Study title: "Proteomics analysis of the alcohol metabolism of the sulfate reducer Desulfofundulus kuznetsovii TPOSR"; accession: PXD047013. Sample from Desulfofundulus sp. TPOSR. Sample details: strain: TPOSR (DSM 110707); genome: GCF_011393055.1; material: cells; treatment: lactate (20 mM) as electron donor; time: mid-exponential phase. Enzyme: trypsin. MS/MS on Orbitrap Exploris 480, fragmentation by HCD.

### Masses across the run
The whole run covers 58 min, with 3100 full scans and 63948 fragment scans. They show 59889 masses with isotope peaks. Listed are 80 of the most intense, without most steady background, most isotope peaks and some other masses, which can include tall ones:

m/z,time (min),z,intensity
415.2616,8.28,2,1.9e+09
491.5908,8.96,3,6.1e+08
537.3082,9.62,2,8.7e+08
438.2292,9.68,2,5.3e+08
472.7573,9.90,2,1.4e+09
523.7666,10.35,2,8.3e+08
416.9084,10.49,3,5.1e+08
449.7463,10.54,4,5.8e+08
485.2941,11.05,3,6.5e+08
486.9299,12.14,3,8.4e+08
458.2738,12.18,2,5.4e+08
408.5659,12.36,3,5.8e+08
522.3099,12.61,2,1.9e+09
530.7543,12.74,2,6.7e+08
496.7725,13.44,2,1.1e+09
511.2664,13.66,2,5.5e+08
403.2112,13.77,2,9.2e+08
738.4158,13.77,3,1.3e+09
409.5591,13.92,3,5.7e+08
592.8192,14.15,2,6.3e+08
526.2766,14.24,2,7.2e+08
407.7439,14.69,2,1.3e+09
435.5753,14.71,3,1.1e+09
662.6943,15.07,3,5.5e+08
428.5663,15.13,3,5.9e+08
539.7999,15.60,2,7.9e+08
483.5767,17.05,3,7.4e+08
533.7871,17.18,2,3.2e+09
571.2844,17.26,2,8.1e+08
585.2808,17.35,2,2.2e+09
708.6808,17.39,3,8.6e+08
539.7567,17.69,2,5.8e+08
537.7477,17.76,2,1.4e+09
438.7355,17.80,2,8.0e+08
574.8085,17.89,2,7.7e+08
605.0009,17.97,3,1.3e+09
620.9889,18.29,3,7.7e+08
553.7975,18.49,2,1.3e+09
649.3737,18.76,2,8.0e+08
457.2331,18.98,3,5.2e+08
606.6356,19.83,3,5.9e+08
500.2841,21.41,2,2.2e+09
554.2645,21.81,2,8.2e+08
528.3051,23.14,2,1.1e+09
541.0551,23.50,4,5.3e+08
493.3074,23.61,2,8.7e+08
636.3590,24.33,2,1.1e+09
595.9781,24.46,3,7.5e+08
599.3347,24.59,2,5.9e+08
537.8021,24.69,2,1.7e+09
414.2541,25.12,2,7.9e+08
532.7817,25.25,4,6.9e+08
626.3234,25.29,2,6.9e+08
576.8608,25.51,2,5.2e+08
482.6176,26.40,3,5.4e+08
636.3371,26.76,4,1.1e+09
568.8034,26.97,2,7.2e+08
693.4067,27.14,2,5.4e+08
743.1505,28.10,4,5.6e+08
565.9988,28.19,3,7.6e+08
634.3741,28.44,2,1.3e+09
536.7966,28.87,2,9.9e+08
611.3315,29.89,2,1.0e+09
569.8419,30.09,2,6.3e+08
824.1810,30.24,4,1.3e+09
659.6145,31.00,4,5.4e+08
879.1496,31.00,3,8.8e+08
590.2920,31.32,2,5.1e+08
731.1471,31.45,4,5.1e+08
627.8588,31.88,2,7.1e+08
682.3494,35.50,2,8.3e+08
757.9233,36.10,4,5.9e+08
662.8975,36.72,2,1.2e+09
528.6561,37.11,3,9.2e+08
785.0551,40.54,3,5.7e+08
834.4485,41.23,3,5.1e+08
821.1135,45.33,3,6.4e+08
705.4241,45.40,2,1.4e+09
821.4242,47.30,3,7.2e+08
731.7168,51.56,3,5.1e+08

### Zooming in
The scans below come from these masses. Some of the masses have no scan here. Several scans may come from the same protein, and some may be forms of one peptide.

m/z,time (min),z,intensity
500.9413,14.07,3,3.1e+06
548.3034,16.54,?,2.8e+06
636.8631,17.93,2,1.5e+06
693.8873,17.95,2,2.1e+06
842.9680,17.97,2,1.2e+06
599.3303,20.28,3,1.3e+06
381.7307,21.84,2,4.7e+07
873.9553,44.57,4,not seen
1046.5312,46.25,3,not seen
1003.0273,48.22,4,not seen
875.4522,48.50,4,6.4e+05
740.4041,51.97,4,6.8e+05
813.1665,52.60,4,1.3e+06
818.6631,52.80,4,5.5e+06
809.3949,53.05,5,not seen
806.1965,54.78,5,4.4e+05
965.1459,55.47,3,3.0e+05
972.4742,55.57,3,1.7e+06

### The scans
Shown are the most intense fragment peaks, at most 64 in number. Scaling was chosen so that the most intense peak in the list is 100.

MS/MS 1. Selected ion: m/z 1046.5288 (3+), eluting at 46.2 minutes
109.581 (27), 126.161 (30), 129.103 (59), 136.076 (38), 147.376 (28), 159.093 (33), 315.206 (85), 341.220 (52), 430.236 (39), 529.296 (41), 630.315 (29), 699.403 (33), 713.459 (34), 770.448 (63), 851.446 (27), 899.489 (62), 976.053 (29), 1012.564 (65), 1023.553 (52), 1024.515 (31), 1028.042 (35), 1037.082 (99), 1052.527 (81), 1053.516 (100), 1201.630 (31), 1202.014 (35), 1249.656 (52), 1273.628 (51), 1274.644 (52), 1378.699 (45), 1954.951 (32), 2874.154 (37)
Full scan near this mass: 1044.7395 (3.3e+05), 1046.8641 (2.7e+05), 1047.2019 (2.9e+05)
Peak identities:
315.206: y3
1052.527: y20-H2O++
1012.564: y10
770.448: y8
899.489: y9
129.103: y1-H2O
341.220: int(AGIV)
1274.644: y12
529.296: y5
430.236: y4
136.076: immonium Y
699.403: y7
1201.630: b12
109.581: y2++
851.446: b9-H2O
Peptide: VKALPDGMGFNALTGEYVN(+0.98)M(+15.99)IEAGIVDPAK (weak); VKALPDGMGFN(+0.98)ALTGEYVNM(+15.99)IEAGIVDPAK (very weak); VKALPDGMGFNALTGEYVNM(+15.99)IEAGIVDPAK picked at isotope +1 (very weak)
Either deamidation, or the instrument picked a heavier isotope.
Source protein: Chaperonin GroEL (groEL, A0A1M6E6S5, Desulfofundulus thermosubterraneus)

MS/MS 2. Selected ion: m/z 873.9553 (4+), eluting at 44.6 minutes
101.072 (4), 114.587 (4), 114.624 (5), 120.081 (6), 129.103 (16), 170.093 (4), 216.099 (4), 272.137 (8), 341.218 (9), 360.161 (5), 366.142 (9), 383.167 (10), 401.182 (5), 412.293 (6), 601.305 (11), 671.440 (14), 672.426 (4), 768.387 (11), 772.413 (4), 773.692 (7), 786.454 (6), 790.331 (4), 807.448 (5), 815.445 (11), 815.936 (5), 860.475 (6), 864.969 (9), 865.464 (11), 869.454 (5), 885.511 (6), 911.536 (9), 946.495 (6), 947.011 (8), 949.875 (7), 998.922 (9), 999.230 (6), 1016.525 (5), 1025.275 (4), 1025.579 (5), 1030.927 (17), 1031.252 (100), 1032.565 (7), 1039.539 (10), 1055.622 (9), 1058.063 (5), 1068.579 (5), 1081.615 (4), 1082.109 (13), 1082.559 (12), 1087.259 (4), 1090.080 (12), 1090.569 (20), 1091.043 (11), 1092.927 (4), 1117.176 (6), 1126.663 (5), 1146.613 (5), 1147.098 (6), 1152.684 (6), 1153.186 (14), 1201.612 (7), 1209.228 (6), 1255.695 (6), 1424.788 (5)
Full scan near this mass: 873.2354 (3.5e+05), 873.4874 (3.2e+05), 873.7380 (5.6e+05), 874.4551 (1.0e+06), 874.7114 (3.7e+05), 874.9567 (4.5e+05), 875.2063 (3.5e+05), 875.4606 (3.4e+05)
Peak identities:
815.445: y15++
865.464: y16++ isotope
601.305: b12++
1039.539: y19++
1055.622: y10
864.969: y16++
1201.612: b12
1255.695: y12
885.511: y8
786.454: y7
412.293: b4
120.081: immonium F
946.495: y17++
869.454: b9
1016.525: b10
1126.663: y11
1146.613: y21++
Peptide: VKALPDGMGFNALTGEYVNM(+15.99)IEAGIVDPAKVTR (strong)
Source protein: Chaperonin GroEL (groEL, A0A1M6E6S5, Desulfofundulus thermosubterraneus)

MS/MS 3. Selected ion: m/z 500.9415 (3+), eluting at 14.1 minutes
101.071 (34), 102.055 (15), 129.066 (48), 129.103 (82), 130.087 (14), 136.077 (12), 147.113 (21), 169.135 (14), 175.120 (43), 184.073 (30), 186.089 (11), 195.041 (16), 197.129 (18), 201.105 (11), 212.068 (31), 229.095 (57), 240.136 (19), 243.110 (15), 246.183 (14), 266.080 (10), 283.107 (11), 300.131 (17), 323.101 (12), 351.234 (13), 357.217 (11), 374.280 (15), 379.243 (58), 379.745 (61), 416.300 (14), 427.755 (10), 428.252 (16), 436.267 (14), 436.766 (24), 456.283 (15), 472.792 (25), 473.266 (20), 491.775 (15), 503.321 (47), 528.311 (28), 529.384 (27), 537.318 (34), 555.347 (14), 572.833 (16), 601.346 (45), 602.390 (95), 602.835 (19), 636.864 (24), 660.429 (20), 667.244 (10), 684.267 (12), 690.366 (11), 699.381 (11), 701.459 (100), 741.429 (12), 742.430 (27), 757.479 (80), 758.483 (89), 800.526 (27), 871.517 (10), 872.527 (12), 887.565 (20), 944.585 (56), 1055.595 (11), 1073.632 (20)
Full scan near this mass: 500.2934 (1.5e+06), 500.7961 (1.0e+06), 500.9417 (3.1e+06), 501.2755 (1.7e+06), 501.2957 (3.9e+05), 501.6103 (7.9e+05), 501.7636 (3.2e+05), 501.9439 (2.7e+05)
Peak identities:
701.459: y6
602.390: y5
129.103: y1-H2O
229.095: b2
944.585: y9
129.066: int(AG)
503.321: y4
601.346: y12++
101.071: int(AG-CO)
537.318: y10++
212.068: b2-NH3
528.311: y10-H2O++
800.526: y7
472.792: y9++
636.864: y13++
147.113: y1
1073.632: y10
887.565: y8
300.131: b3
572.833: y11++
102.055: immonium E
374.280: y3
243.110: int(NAG)
456.283: int(VVEK)
246.183: y2
130.087: y1-NH3
351.234: y6++
684.267: b8-NH3
357.217: int(VEK)
186.089: int(NA)
283.107: b3-NH3
Peptide: NNAGAEGSVVVEKVK (very strong)
Source protein: Chaperonin GroEL (groEL, A0A1M6E6S5, Desulfofundulus thermosubterraneus)

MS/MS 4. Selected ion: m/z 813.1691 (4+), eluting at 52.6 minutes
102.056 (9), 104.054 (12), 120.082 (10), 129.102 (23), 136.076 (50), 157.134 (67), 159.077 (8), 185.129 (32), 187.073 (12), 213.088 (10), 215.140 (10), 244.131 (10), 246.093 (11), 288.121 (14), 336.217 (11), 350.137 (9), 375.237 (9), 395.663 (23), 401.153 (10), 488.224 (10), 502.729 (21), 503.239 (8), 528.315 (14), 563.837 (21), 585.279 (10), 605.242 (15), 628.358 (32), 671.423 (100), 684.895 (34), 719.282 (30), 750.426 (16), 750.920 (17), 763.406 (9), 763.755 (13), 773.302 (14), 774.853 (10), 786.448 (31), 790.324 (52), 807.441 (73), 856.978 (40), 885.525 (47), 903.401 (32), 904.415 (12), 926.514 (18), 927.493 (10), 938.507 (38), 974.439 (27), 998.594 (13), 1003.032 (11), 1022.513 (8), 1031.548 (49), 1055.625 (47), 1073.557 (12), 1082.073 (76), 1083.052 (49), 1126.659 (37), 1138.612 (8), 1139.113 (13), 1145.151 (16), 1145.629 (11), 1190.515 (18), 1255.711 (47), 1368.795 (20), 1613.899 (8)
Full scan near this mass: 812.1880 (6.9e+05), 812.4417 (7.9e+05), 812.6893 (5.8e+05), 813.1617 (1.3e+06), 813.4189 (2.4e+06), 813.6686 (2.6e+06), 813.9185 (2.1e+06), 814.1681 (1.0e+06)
Relative to scan 2, the neutral mass is about 243.14 Da lighter. Recurring here: scan 2's y7, y8, y10, y11 and y12.
Peak identities:
671.423: y6
1082.073: y20++
807.441: y15++
157.134: a2
136.076: immonium Y
1031.548: y19++
1255.711: y12
885.525: y8
1055.625: y10
856.978: y16++
938.507: y17++
1126.659: y11
684.895: y13++
903.401: b9
628.358: y12++
185.129: b2
786.448: y7
974.439: b10
563.837: y11++
1368.795: y13
750.426: y14++
605.242: int(PDGMGF)
288.121: int(TGE)
528.315: y10++
998.594: y9
1139.113: y21++ isotope
1073.557: y20-NH3++
187.073: int(GE)
104.054: immonium M
246.093: int(NM)
336.217: y6++
1003.032: y18++
585.279: b6
120.082: immonium F
401.153: int(PDGM)
213.088: int(PD)
215.140: int(LT)
350.137: int(GEY)
375.237: y3
102.056: immonium E
1138.612: y21++
1022.513: y29+++
159.077: int(TG)
1613.899: y15
Peptide: ALPDGMGFNALTGEYVNMIEAGIVDPAKVTR (very strong)
Source protein: Chaperonin GroEL (groEL, A0A1M6E6S5, Desulfofundulus thermosubterraneus)

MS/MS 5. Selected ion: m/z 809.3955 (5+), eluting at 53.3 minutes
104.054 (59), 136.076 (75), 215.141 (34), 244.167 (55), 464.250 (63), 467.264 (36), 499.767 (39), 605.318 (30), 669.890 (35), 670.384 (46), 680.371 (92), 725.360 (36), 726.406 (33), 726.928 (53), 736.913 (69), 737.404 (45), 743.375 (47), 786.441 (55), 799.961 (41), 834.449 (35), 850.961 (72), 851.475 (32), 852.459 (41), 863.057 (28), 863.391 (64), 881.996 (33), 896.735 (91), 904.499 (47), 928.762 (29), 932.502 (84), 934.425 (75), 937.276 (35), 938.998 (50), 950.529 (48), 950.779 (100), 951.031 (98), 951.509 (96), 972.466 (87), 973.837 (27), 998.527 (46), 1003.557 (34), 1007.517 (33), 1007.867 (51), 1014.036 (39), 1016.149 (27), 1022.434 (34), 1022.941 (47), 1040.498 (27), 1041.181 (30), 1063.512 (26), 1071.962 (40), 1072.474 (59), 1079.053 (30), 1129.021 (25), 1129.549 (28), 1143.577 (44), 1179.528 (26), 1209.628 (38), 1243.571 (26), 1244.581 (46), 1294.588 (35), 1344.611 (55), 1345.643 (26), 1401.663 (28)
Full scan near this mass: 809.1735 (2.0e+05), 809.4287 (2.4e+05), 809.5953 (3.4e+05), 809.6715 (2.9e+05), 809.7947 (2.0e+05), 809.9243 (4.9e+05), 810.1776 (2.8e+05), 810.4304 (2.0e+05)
Peak identities:
896.735: y25+++
934.425: y26+++
863.391: y24+++ isotope
104.054: immonium M
1344.611: y25++
244.167: a3
743.375: b8
1022.941: y19++ isotope
998.527: b11
1071.962: y20++
725.360: b8-H2O
1022.434: y19++
863.057: y24+++
1129.549: b12
1243.571: y23++
Peptide: SALQNAASIAAMILTTETLVAEKPEKEKDTGMGGGM(+15.99)PPM and a potassium ion in place of a proton (+37.956 Da), position not fixed by the fragments (very weak); SALQNAASIAAMILTTETLVAEKPEKEKDTGM(+15.99)GGGMPPM with a potassium ion in place of a proton (+37.956 Da) (unlocalised) (very weak); SALQNAASIAAMILTTETLVAEKPEKEKDTGMGGGMPPM(+15.99) with a potassium ion in place of a proton (+37.956 Da) (unlocalised) (very weak)
Too few site-determining ions to place the modification firmly.
Source protein: Chaperonin GroEL (groEL, A0A1M6E6S5, Desulfofundulus thermosubterraneus), if the peptide is right

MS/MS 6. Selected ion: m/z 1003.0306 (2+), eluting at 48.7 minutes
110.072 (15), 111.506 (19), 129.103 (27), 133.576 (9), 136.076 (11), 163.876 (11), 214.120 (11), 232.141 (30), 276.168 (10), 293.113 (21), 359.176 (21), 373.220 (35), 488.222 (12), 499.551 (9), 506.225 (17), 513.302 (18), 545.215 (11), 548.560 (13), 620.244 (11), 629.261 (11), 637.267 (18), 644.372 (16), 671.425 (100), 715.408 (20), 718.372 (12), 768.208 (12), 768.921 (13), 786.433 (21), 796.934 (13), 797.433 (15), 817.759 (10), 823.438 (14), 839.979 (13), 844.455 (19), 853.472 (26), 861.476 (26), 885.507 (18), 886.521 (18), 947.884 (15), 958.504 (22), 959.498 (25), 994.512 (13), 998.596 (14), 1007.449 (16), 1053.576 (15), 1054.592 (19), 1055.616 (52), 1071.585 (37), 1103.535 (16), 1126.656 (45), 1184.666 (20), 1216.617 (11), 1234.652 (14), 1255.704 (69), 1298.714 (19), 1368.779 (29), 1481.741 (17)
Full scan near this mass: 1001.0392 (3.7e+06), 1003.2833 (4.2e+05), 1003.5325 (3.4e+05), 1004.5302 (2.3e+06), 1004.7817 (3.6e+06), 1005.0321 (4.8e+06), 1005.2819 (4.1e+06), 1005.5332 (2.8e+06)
Compared with scan 4, this peptide measures about 1244.60 Da lighter. The peaks in common include scan 4's y6, y7, y8, y9, y10, y11, y12 and y13.
Peak identities:
671.425: y6
1255.704: y12
1055.616: y10
1126.656: y11
1368.779: y13
786.433: y7
359.176: int(NMI)
293.113: b2
637.267: b5
885.507: y8
506.225: b4
1007.449: b9
998.596: y9
994.512: parent-NH3++
488.222: b4-H2O
214.120: int(VN)
136.076: immonium Y
620.244: b5-NH3
276.168: y2
Peptide: EYVNMIEAGIVDPAKVTR (very strong)
Source protein: Chaperonin GroEL (groEL, A0A1M6E6S5, Desulfofundulus thermosubterraneus)

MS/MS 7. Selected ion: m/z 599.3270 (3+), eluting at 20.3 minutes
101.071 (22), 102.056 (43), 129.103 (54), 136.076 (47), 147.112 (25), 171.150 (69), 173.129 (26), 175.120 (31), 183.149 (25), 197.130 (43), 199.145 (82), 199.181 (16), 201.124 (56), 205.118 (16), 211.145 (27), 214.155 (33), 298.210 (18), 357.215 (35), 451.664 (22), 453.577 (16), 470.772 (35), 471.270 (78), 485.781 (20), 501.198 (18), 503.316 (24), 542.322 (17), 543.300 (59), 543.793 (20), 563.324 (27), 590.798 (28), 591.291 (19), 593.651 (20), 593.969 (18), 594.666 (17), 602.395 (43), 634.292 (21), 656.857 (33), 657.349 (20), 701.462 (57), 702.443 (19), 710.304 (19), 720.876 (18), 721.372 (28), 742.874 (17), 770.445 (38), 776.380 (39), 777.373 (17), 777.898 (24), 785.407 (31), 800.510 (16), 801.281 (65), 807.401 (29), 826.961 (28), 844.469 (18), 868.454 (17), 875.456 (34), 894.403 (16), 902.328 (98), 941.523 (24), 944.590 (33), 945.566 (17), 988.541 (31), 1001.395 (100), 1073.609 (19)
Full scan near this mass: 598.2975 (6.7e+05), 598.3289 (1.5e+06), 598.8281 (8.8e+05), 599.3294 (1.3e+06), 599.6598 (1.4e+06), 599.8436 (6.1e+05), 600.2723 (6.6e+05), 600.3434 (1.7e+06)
Compared with scan 3, this peptide measures about 295.16 Da heavier. The peaks in common include that scan's y1, y4, y5, y6, y7, y9 and y10.
Peak identities:
701.462: y6
129.103: y1-H2O
197.130: a2
102.056: immonium E
602.395: y5
944.590: y9
147.112: y1
503.316: y4
777.898: y16-NH3++
101.071: immonium Q
634.292: b7-H2O
593.651: parent-NH3+++
1073.609: y10
800.510: y7
Peptide: (-17.03)-QIANNAGAEGSVVVEKVK (strong)
Source protein: Chaperonin GroEL (groEL, A0A1M6E6S5, Desulfofundulus thermosubterraneus)

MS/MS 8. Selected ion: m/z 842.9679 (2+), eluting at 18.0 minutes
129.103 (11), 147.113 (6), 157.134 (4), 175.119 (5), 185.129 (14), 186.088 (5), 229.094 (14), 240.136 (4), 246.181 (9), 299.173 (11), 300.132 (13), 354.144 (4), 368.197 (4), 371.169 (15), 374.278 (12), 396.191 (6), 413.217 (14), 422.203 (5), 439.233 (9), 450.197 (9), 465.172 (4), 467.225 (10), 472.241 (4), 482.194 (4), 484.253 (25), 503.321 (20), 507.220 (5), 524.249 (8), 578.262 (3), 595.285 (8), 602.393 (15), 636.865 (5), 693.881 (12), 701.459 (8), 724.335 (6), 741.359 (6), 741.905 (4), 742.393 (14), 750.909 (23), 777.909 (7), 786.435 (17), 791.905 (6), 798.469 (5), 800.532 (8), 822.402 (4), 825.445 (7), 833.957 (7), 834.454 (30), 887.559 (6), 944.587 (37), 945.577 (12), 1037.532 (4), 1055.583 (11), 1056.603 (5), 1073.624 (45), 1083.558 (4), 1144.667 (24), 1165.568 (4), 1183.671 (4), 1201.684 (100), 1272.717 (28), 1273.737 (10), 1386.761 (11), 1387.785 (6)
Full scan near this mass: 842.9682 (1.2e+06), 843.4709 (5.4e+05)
Relative to scan 3, the neutral mass is about 184.12 Da heavier. Shared peaks include that scan's y4, y5, y6, y7, y8, y9, y10 and y13++. Moved by the same mass: that scan's b2 to 413.217 (b4 here), b3 to 484.253 (b5 here).
Peak identities:
1201.684: y12
1073.624: y10
944.587: y9
834.454: parent-NH3++
1272.717: y13
484.253: b5
1144.667: y11
750.909: y15++
503.321: y4
786.435: y16++
371.169: int(ANNA)
602.393: y5
413.217: b4
229.094: int(NN)
742.393: y15-NH3++
185.129: b2
300.132: int(ANN)
374.278: y3
693.881: y14++
129.103: y1-H2O
299.173: b3
1386.761: y14
467.225: b5-NH3
246.181: y2
800.532: y7
701.459: y6
524.249: b6-NH3
595.285: b7-NH3
777.909: y16-NH3++
833.957: parent-H2O++
741.359: b8
147.113: y1
724.335: b8-NH3
396.191: b4-NH3
887.559: y8
186.088: int(AN)
636.865: y13++
1056.603: y10-NH3
1083.558: b12
157.134: a2
741.905: y15-H2O++
1183.671: y12-H2O
Peptide: IANNAGAEGSVVVEKVK (very strong)
Source protein: Chaperonin GroEL (groEL, A0A1M6E6S5, Desulfofundulus thermosubterraneus)

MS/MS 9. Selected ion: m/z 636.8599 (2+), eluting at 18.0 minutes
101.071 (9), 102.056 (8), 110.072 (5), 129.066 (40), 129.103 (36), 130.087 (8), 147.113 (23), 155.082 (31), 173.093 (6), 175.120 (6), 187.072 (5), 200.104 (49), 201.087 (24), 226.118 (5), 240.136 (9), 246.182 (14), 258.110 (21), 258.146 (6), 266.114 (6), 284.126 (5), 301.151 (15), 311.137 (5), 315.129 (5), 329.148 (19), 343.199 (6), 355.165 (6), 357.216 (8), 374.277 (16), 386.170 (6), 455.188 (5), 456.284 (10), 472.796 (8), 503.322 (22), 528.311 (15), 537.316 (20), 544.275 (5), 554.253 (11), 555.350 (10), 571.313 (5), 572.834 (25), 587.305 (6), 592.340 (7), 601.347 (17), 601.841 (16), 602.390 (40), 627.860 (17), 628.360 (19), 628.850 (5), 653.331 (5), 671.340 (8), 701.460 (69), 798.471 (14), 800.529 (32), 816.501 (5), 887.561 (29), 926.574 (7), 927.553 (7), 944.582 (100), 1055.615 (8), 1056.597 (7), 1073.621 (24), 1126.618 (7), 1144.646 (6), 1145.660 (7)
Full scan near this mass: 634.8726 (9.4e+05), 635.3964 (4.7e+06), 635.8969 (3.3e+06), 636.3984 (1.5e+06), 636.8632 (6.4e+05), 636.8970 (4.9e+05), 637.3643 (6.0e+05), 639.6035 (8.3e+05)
Relative to scan 3, this peptide measures about 228.10 Da lighter. Recurring here: that scan's y7, y8, y9, y9++, y10, y10++, y11++ and y12++.
Peak identities:
944.582: y9
701.460: y6
200.104: b3
129.066: b2
602.390: y5
129.103: y1-H2O
800.529: y7
887.561: y8
572.834: y11++
1073.621: y10
201.087: int(AE)
147.113: y1
503.322: y4
258.110: int(GAE)
537.316: y10++
329.148: b4
628.360: parent-H2O++ isotope
627.860: parent-H2O++
601.347: y12++
374.277: y3
528.311: y10-H2O++
301.151: a4
246.182: y2
554.253: b7-H2O
456.284: int(VVEK)
240.136: int(EK-H2O)
101.071: a2
357.216: int(VEK)
472.796: y9++
102.056: immonium E
130.087: y1-NH3
1055.615: y10-H2O
671.340: b8
1056.597: y10-NH3
926.574: y9-H2O
1126.618: b12
592.340: y12-H2O++
927.553: y9-NH3
173.093: int(AE-CO)
343.199: int(GSVV)
258.146: int(EK)
386.170: b5
315.129: int(GAEG)
653.331: b8-H2O
455.188: b6-H2O
187.072: int(EG)
311.137: b4-H2O
Peptide: AGAEGSVVVEKVK (strong)
Source protein: Chaperonin GroEL (groEL, A0A1M6E6S5, Desulfofundulus thermosubterraneus)

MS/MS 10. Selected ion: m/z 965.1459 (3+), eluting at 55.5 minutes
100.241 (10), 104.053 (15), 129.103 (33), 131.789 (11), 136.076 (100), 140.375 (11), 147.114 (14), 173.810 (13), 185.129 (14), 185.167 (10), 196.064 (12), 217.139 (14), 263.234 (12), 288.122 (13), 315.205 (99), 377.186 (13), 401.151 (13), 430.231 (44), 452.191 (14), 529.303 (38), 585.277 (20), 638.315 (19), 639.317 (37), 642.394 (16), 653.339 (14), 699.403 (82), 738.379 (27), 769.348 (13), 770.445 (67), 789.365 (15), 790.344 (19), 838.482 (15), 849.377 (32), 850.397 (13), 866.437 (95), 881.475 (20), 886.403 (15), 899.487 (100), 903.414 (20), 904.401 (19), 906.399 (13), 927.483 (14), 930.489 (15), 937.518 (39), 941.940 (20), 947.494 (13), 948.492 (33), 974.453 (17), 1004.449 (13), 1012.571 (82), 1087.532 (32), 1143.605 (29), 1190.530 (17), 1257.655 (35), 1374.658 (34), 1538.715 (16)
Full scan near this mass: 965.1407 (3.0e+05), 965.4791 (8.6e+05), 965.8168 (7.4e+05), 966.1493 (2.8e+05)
Relative to scan 4, the neutral mass is about 356.23 Da lighter. The peaks in common include scan 4's b2, b6, b9 and b10. Moved by the same mass: that scan's y8 to 529.303 (y5 here), y10 to 699.403 (y7 here), y11 to 770.445 (y8 here), y12 to 899.487 (y9 here), y13 to 1012.571 (y10 here).
Peak identities:
136.076: immonium Y
899.487: y9
315.205: y3
699.403: y7
1012.571: y10
770.445: y8
430.231: y4
529.303: y5
1257.655: y12
1374.658: b14
129.103: y1-H2O
1087.532: b11
1143.605: y11
903.414: b9
881.475: y9-H2O
585.277: b6
974.453: b10
642.394: y6
789.365: b8
104.053: immonium M
147.114: y1
185.129: b2
377.186: int(YVN)
288.122: int(TGE)
401.151: int(PDGM)
Peptide: ALPDGMGFNALTGEYVNMIEAGIVDPAK (very strong)
Source protein: Chaperonin GroEL (groEL, A0A1M6E6S5, Desulfofundulus thermosubterraneus)

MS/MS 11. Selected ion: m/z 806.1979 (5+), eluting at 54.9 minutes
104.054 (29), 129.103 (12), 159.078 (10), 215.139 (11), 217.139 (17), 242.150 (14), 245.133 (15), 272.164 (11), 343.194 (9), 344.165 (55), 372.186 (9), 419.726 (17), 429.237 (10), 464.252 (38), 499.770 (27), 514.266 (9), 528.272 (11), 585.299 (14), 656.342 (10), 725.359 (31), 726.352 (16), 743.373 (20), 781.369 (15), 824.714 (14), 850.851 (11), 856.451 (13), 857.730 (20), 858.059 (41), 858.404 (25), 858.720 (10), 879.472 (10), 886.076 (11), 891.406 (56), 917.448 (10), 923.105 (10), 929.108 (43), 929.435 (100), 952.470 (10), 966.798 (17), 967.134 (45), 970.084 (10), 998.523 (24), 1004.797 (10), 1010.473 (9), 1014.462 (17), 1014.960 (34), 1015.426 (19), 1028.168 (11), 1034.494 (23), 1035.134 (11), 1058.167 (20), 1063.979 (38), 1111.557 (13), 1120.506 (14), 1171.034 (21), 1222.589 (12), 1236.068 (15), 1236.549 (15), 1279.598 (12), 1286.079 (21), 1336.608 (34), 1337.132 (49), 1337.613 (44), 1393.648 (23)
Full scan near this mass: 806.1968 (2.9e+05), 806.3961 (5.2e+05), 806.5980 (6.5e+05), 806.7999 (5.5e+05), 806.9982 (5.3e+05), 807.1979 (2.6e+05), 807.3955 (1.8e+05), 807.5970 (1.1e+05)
Peak identities:
929.435: y26+++ isotope
891.406: y25+++
344.165: y3
967.134: y27+++ isotope
929.108: y26+++
858.059: y24+++ isotope
1063.979: y20++
1014.960: y19++ isotope
1336.608: y25++
725.359: b8-H2O
104.054: immonium M
998.523: b11
1171.034: y22++
1286.079: y24++
857.730: y24+++
743.373: b8
1014.462: y19++
217.139: int(MI-CO)
966.798: y27+++
726.352: b8-NH3
245.133: int(MI)
585.299: b6
242.150: int(LQ)
1120.506: y21++
1111.557: b12-H2O
856.451: b9
272.164: b3
215.139: int(LT)
159.078: b2
656.342: b7
1010.473: y28+++
514.266: b5
343.194: int(AASI)
Peptide: SALQNAASIAAMILTTETLVAEKPEKEKDTGMGGGM(+15.99)PPM plus a sodium ion in place of a proton (+21.982 Da), site not determined (very weak); SALQNAASIAAMILTTETLVAEKPEKEKDTGM(+15.99)GGGMPPM plus a sodium ion in place of a proton (+21.982 Da), site not determined (very weak)
Too few site-determining ions to place the modification firmly.
Source protein: Chaperonin GroEL (groEL, A0A1M6E6S5, Desulfofundulus thermosubterraneus), if the peptide is right

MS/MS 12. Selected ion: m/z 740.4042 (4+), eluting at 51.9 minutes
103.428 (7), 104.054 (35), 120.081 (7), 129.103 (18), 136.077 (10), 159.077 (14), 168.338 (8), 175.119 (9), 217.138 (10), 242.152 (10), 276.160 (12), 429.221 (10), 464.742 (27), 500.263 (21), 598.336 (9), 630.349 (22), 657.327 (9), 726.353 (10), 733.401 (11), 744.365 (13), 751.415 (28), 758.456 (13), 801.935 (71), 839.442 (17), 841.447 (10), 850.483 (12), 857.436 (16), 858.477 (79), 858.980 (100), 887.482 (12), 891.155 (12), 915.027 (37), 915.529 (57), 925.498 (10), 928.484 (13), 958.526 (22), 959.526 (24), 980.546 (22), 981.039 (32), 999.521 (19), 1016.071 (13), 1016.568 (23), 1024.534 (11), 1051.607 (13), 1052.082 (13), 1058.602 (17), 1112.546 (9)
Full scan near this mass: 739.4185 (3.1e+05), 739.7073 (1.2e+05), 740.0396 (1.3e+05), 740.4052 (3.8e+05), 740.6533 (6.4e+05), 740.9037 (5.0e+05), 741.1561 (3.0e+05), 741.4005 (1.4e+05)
Peak identities:
858.980: y15++ isotope
858.477: y15++
801.935: y14++
915.529: y16++ isotope
915.027: y16++
104.054: immonium M
751.415: y13++
959.526: y8 isotope
1016.568: y18++ isotope
958.526: y8
980.546: y17++
630.349: y5
999.521: b11
129.103: y1-H2O
839.442: b9-H2O
857.436: b9
159.077: b2
928.484: b10
758.456: y6
1016.071: y18++
744.365: b8
276.160: y2
887.482: y7
726.353: b8-H2O
242.152: int(LQ)
1112.546: b12-H2O
657.327: b7
Peptide: SALQN(+0.98)AASIAAMILTTETLVAEKPEKEK (moderate); SALQ(+0.98)NAASIAAMILTTETLVAEKPEKEK (very weak)
Too few site-determining ions to place the modification firmly.
Source protein: Chaperonin GroEL (groEL, A0A1M6E6S5, Desulfofundulus thermosubterraneus)

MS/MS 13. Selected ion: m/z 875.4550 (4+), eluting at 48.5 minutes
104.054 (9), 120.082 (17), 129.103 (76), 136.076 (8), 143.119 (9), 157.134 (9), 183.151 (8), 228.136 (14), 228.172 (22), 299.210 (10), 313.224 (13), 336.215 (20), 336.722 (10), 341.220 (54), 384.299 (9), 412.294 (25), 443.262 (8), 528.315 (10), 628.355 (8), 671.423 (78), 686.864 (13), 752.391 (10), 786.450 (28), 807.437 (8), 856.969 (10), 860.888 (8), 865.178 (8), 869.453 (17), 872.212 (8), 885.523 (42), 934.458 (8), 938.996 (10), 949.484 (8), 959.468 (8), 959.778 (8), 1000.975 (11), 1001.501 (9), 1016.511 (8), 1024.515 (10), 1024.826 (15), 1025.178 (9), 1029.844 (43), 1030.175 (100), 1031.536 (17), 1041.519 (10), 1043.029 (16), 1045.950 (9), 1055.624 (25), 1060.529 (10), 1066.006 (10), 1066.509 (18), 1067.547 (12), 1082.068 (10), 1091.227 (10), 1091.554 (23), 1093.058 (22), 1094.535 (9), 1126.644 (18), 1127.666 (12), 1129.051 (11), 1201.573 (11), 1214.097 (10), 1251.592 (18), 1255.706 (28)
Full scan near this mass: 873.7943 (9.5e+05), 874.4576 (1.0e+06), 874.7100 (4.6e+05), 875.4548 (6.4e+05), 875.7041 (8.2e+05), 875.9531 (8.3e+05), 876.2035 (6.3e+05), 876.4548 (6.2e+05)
Peak identities:
1030.175: y29+++ isotope
671.423: y6
341.220: int(AGIV)
1029.844: y29+++
885.523: y8
1255.706: y12
786.450: y7
1055.624: y10
412.294: b4
1091.554: y31+++ isotope
228.172: b2
1093.058: y20++
336.215: y6++
1126.644: y11
1066.509: b20++ isotope
120.082: immonium F
869.453: b9
313.224: int(KAL)
1067.547: y30+++
1091.227: y31+++
528.315: y10++
1066.006: b20++
299.210: b3
856.969: y16++
384.299: a4
104.054: immonium M
136.076: immonium Y
628.355: y12++
1016.511: b10
807.437: y15++
443.262: y8++
934.458: b18-H2O++
Peptide: VKALPDGMGFNALTGEYVNMIEAGIVDPAKVTR, carrying a sodium ion in place of a proton (+21.982 Da) at an undetermined site (weak)
Source protein: Chaperonin GroEL (groEL, A0A1M6E6S5, Desulfofundulus thermosubterraneus), if the peptide is right

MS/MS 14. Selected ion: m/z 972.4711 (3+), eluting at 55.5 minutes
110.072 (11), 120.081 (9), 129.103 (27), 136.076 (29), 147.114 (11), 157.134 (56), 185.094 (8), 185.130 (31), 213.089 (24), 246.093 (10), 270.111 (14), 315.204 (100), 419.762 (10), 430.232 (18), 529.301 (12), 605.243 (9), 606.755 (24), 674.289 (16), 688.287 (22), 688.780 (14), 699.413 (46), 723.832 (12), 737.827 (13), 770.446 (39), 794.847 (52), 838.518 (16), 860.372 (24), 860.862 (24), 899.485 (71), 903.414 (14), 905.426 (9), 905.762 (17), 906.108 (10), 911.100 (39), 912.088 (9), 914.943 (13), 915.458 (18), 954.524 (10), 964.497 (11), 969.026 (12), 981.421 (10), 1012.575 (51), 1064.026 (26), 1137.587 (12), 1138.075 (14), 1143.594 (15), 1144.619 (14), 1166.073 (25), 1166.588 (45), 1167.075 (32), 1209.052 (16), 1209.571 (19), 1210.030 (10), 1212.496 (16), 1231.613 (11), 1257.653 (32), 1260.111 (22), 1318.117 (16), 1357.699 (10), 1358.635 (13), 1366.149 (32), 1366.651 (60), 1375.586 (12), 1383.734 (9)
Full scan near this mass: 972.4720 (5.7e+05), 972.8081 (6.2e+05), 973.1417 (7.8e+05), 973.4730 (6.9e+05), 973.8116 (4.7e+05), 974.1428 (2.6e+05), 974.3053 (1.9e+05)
Compared with scan 10, the neutral mass is about 21.98 Da heavier. Recurring here: that scan's y4, y5, y7, y8, y9, y10, y11 and y12.
Peak identities:
315.204: y3
899.485: y9
1366.651: y26++ isotope
157.134: a2
1012.575: y10
699.413: y7
911.100: y26+++
770.446: y8
1366.149: y26++
1257.653: y12
185.130: b2
136.076: immonium Y
129.103: y1-H2O
1064.026: y20++
1166.073: y22++
213.089: int(PD)
1260.111: y24++
430.232: y4
1143.594: y11
903.414: b9
270.111: int(PDG)
914.943: y17++
529.301: y5
147.114: y1
1231.613: y23++
246.093: int(NM)
120.081: immonium F
605.243: int(PDGMGF)
185.094: int(PD-CO)
Peptide: ALPDGMGFNALTGEYVNMIEAGIVDPAK and a sodium ion in place of a proton (+21.982 Da), position not fixed by the fragments (strong)
Source protein: Chaperonin GroEL (groEL, A0A1M6E6S5, Desulfofundulus thermosubterraneus)

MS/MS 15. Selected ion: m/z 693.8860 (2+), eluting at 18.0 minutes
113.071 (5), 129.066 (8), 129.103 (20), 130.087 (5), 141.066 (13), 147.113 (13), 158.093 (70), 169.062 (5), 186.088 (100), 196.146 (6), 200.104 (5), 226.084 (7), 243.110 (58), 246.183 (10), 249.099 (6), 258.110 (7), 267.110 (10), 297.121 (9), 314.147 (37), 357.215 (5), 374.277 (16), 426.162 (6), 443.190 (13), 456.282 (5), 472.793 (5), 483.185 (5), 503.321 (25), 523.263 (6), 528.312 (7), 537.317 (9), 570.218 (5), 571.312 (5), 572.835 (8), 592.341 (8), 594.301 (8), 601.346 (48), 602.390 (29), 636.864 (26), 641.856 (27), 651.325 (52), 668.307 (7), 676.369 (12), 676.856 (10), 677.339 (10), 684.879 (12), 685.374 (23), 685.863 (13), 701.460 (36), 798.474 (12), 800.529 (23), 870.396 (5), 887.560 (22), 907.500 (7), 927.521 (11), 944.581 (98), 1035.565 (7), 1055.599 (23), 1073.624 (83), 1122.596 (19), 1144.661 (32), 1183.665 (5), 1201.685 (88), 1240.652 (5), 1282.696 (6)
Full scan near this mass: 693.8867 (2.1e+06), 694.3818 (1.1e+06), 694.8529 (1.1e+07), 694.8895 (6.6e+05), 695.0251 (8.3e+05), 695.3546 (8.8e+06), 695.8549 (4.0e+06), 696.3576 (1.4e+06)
Against scan 3, the neutral mass is about 114.05 Da lighter. Recurring here: scan 3's y8, y9, y9++, y10, y10++, y11++, y12++ and y13++. Shifted by that mass: that scan's b3 to 186.088 (b2 here).
Peak identities:
186.088: b2
944.581: y9
1201.685: y12
1073.624: y10
158.093: a2
243.110: b3
601.346: y12++
314.147: b4
701.460: y6
1144.661: y11
602.390: y5
636.864: y13++
503.321: y4
800.529: y7
685.374: parent-NH3++
887.560: y8
129.103: y1-H2O
374.277: y3
443.190: b5
147.113: y1
684.879: parent-H2O++
246.183: y2
537.317: y10++
297.121: b4-NH3
592.341: y12-H2O++
129.066: int(AG)
572.835: y11++
258.110: int(GAE)
528.312: y10-H2O++
668.307: b8-H2O
226.084: b3-NH3
426.162: b5-NH3
570.218: b7-NH3
1240.652: b13
357.215: int(VEK)
1183.665: y12-H2O
169.062: b2-NH3
200.104: int(AGA)
483.185: b6-NH3
472.793: y9++
130.087: y1-NH3
456.282: int(VVEK)
Peptide: NAGAEGSVVVEKVK (very strong)
Source protein: Chaperonin GroEL (groEL, A0A1M6E6S5, Desulfofundulus thermosubterraneus)

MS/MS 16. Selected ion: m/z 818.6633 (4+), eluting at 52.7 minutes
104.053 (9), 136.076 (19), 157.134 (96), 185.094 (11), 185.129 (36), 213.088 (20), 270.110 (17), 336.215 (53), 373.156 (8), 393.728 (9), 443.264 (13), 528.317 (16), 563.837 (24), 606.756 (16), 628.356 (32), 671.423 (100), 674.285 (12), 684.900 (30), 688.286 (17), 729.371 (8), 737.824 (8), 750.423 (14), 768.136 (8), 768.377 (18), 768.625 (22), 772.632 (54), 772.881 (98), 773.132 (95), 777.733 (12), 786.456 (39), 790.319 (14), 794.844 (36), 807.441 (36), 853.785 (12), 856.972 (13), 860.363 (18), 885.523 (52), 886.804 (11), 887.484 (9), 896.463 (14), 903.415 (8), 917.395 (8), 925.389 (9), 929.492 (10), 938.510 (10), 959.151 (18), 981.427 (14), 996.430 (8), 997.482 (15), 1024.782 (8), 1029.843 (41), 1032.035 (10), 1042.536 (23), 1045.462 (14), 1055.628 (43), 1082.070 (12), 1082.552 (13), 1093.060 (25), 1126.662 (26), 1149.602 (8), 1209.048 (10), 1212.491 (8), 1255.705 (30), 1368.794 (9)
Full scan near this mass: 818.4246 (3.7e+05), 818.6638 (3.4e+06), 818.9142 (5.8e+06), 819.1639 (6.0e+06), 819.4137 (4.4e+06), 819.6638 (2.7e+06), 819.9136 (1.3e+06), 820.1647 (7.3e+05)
Relative to scan 4, the neutral mass is about 21.98 Da heavier. Recurring here: scan 4's y12, y12++, y13, y13++, y14++, y15++, y16++ and y17++. Shifted by that mass, divided by the ion's charge: that scan's y19++ to 1042.536, y20++ to 1093.060, y21++ to 1149.602, y29+++ to 1029.843.
Peak identities:
671.423: y6
772.881: y29++++ isotope
157.134: a2
773.132: y29++++ 2nd isotope
772.632: y29++++
336.215: y6++
885.523: y8
1055.628: y10
1029.843: y29+++
786.456: y7
807.441: y15++
185.129: b2
628.356: y12++
1255.705: y12
684.900: y13++
1126.662: y11
1093.060: y20++
563.837: y11++
1042.536: y19++
213.088: int(PD)
136.076: immonium Y
959.151: y27+++
270.110: int(PDG)
528.317: y10++
997.482: y28+++
750.423: y14++
896.463: y25+++
856.972: y16++
443.264: y8++
185.094: int(PD-CO)
929.492: y17-H2O++
938.510: y17++
393.728: y7++
104.053: immonium M
1368.794: y13
903.415: b9
1149.602: y21++
Peptide: ALPDGMGFNALTGEYVNMIEAGIVDPAKVTR and a sodium ion in place of a proton (+21.982 Da), position not fixed by the fragments (strong)
Source protein: Chaperonin GroEL (groEL, A0A1M6E6S5, Desulfofundulus thermosubterraneus)

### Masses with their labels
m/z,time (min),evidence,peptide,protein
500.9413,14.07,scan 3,NNAGAEGSVVVEKVK,groEL
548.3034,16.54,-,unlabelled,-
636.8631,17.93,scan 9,AGAEGSVVVEKVK,groEL
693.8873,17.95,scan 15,NAGAEGSVVVEKVK,groEL
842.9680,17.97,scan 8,IANNAGAEGSVVVEKVK,groEL
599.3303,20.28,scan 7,(-17.03)-QIANNAGAEGSVVVEKVK,groEL
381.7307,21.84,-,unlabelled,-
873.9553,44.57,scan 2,VKALPDGMGFNALTGEYVNM(+15.99)IEAGIVDPAKVTR,groEL
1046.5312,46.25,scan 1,VKALPDGMGFNALTGEYVN(+0.98)M(+15.99)IEAGIVDPAK (uncertain),groEL
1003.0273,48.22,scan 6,EYVNMIEAGIVDPAKVTR,groEL
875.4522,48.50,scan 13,VKALPDGMGFNALTGEYVNMIEAGIVDPAKVTR + a sodium ion in place of a proton (+21.982 Da) (site open) (only a guess),"groEL, if the peptide is right"
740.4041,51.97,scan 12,SALQN(+0.98)AASIAAMILTTETLVAEKPEKEK (site uncertain),groEL
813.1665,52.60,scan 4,ALPDGMGFNALTGEYVNMIEAGIVDPAKVTR,groEL
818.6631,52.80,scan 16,"ALPDGMGFNALTGEYVNMIEAGIVDPAKVTR, carrying a sodium ion in place of a proton (+21.982 Da) at an undetermined site",groEL
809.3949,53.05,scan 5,SALQNAASIAAMILTTETLVAEKPEKEKDTGMGGGM(+15.99)PPM + a potassium ion in place of a proton (+37.956 Da) (site open) (only a guess),"groEL, if the peptide is right"
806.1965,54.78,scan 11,"SALQNAASIAAMILTTETLVAEKPEKEKDTGMGGGM(+15.99)PPM, carrying a sodium ion in place of a proton (+21.982 Da) at an undetermined site (only a guess)","groEL, if the peptide is right"
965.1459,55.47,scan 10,ALPDGMGFNALTGEYVNMIEAGIVDPAK,groEL
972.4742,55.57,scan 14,ALPDGMGFNALTGEYVNMIEAGIVDPAK with a sodium ion in place of a proton (+21.982 Da) (unlocalised),groEL

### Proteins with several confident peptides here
- Scans 1, 2, 3, 4, 6, 7, 8, 9, 10, 12, 14, 15 and 16: 11 peptides of Chaperonin GroEL (groEL, A0A1M6E6S5, Desulfofundulus thermosubterraneus). These scans cover residues 452-528 of its 539 residues. Scans 5, 11 and 13 may belong here too.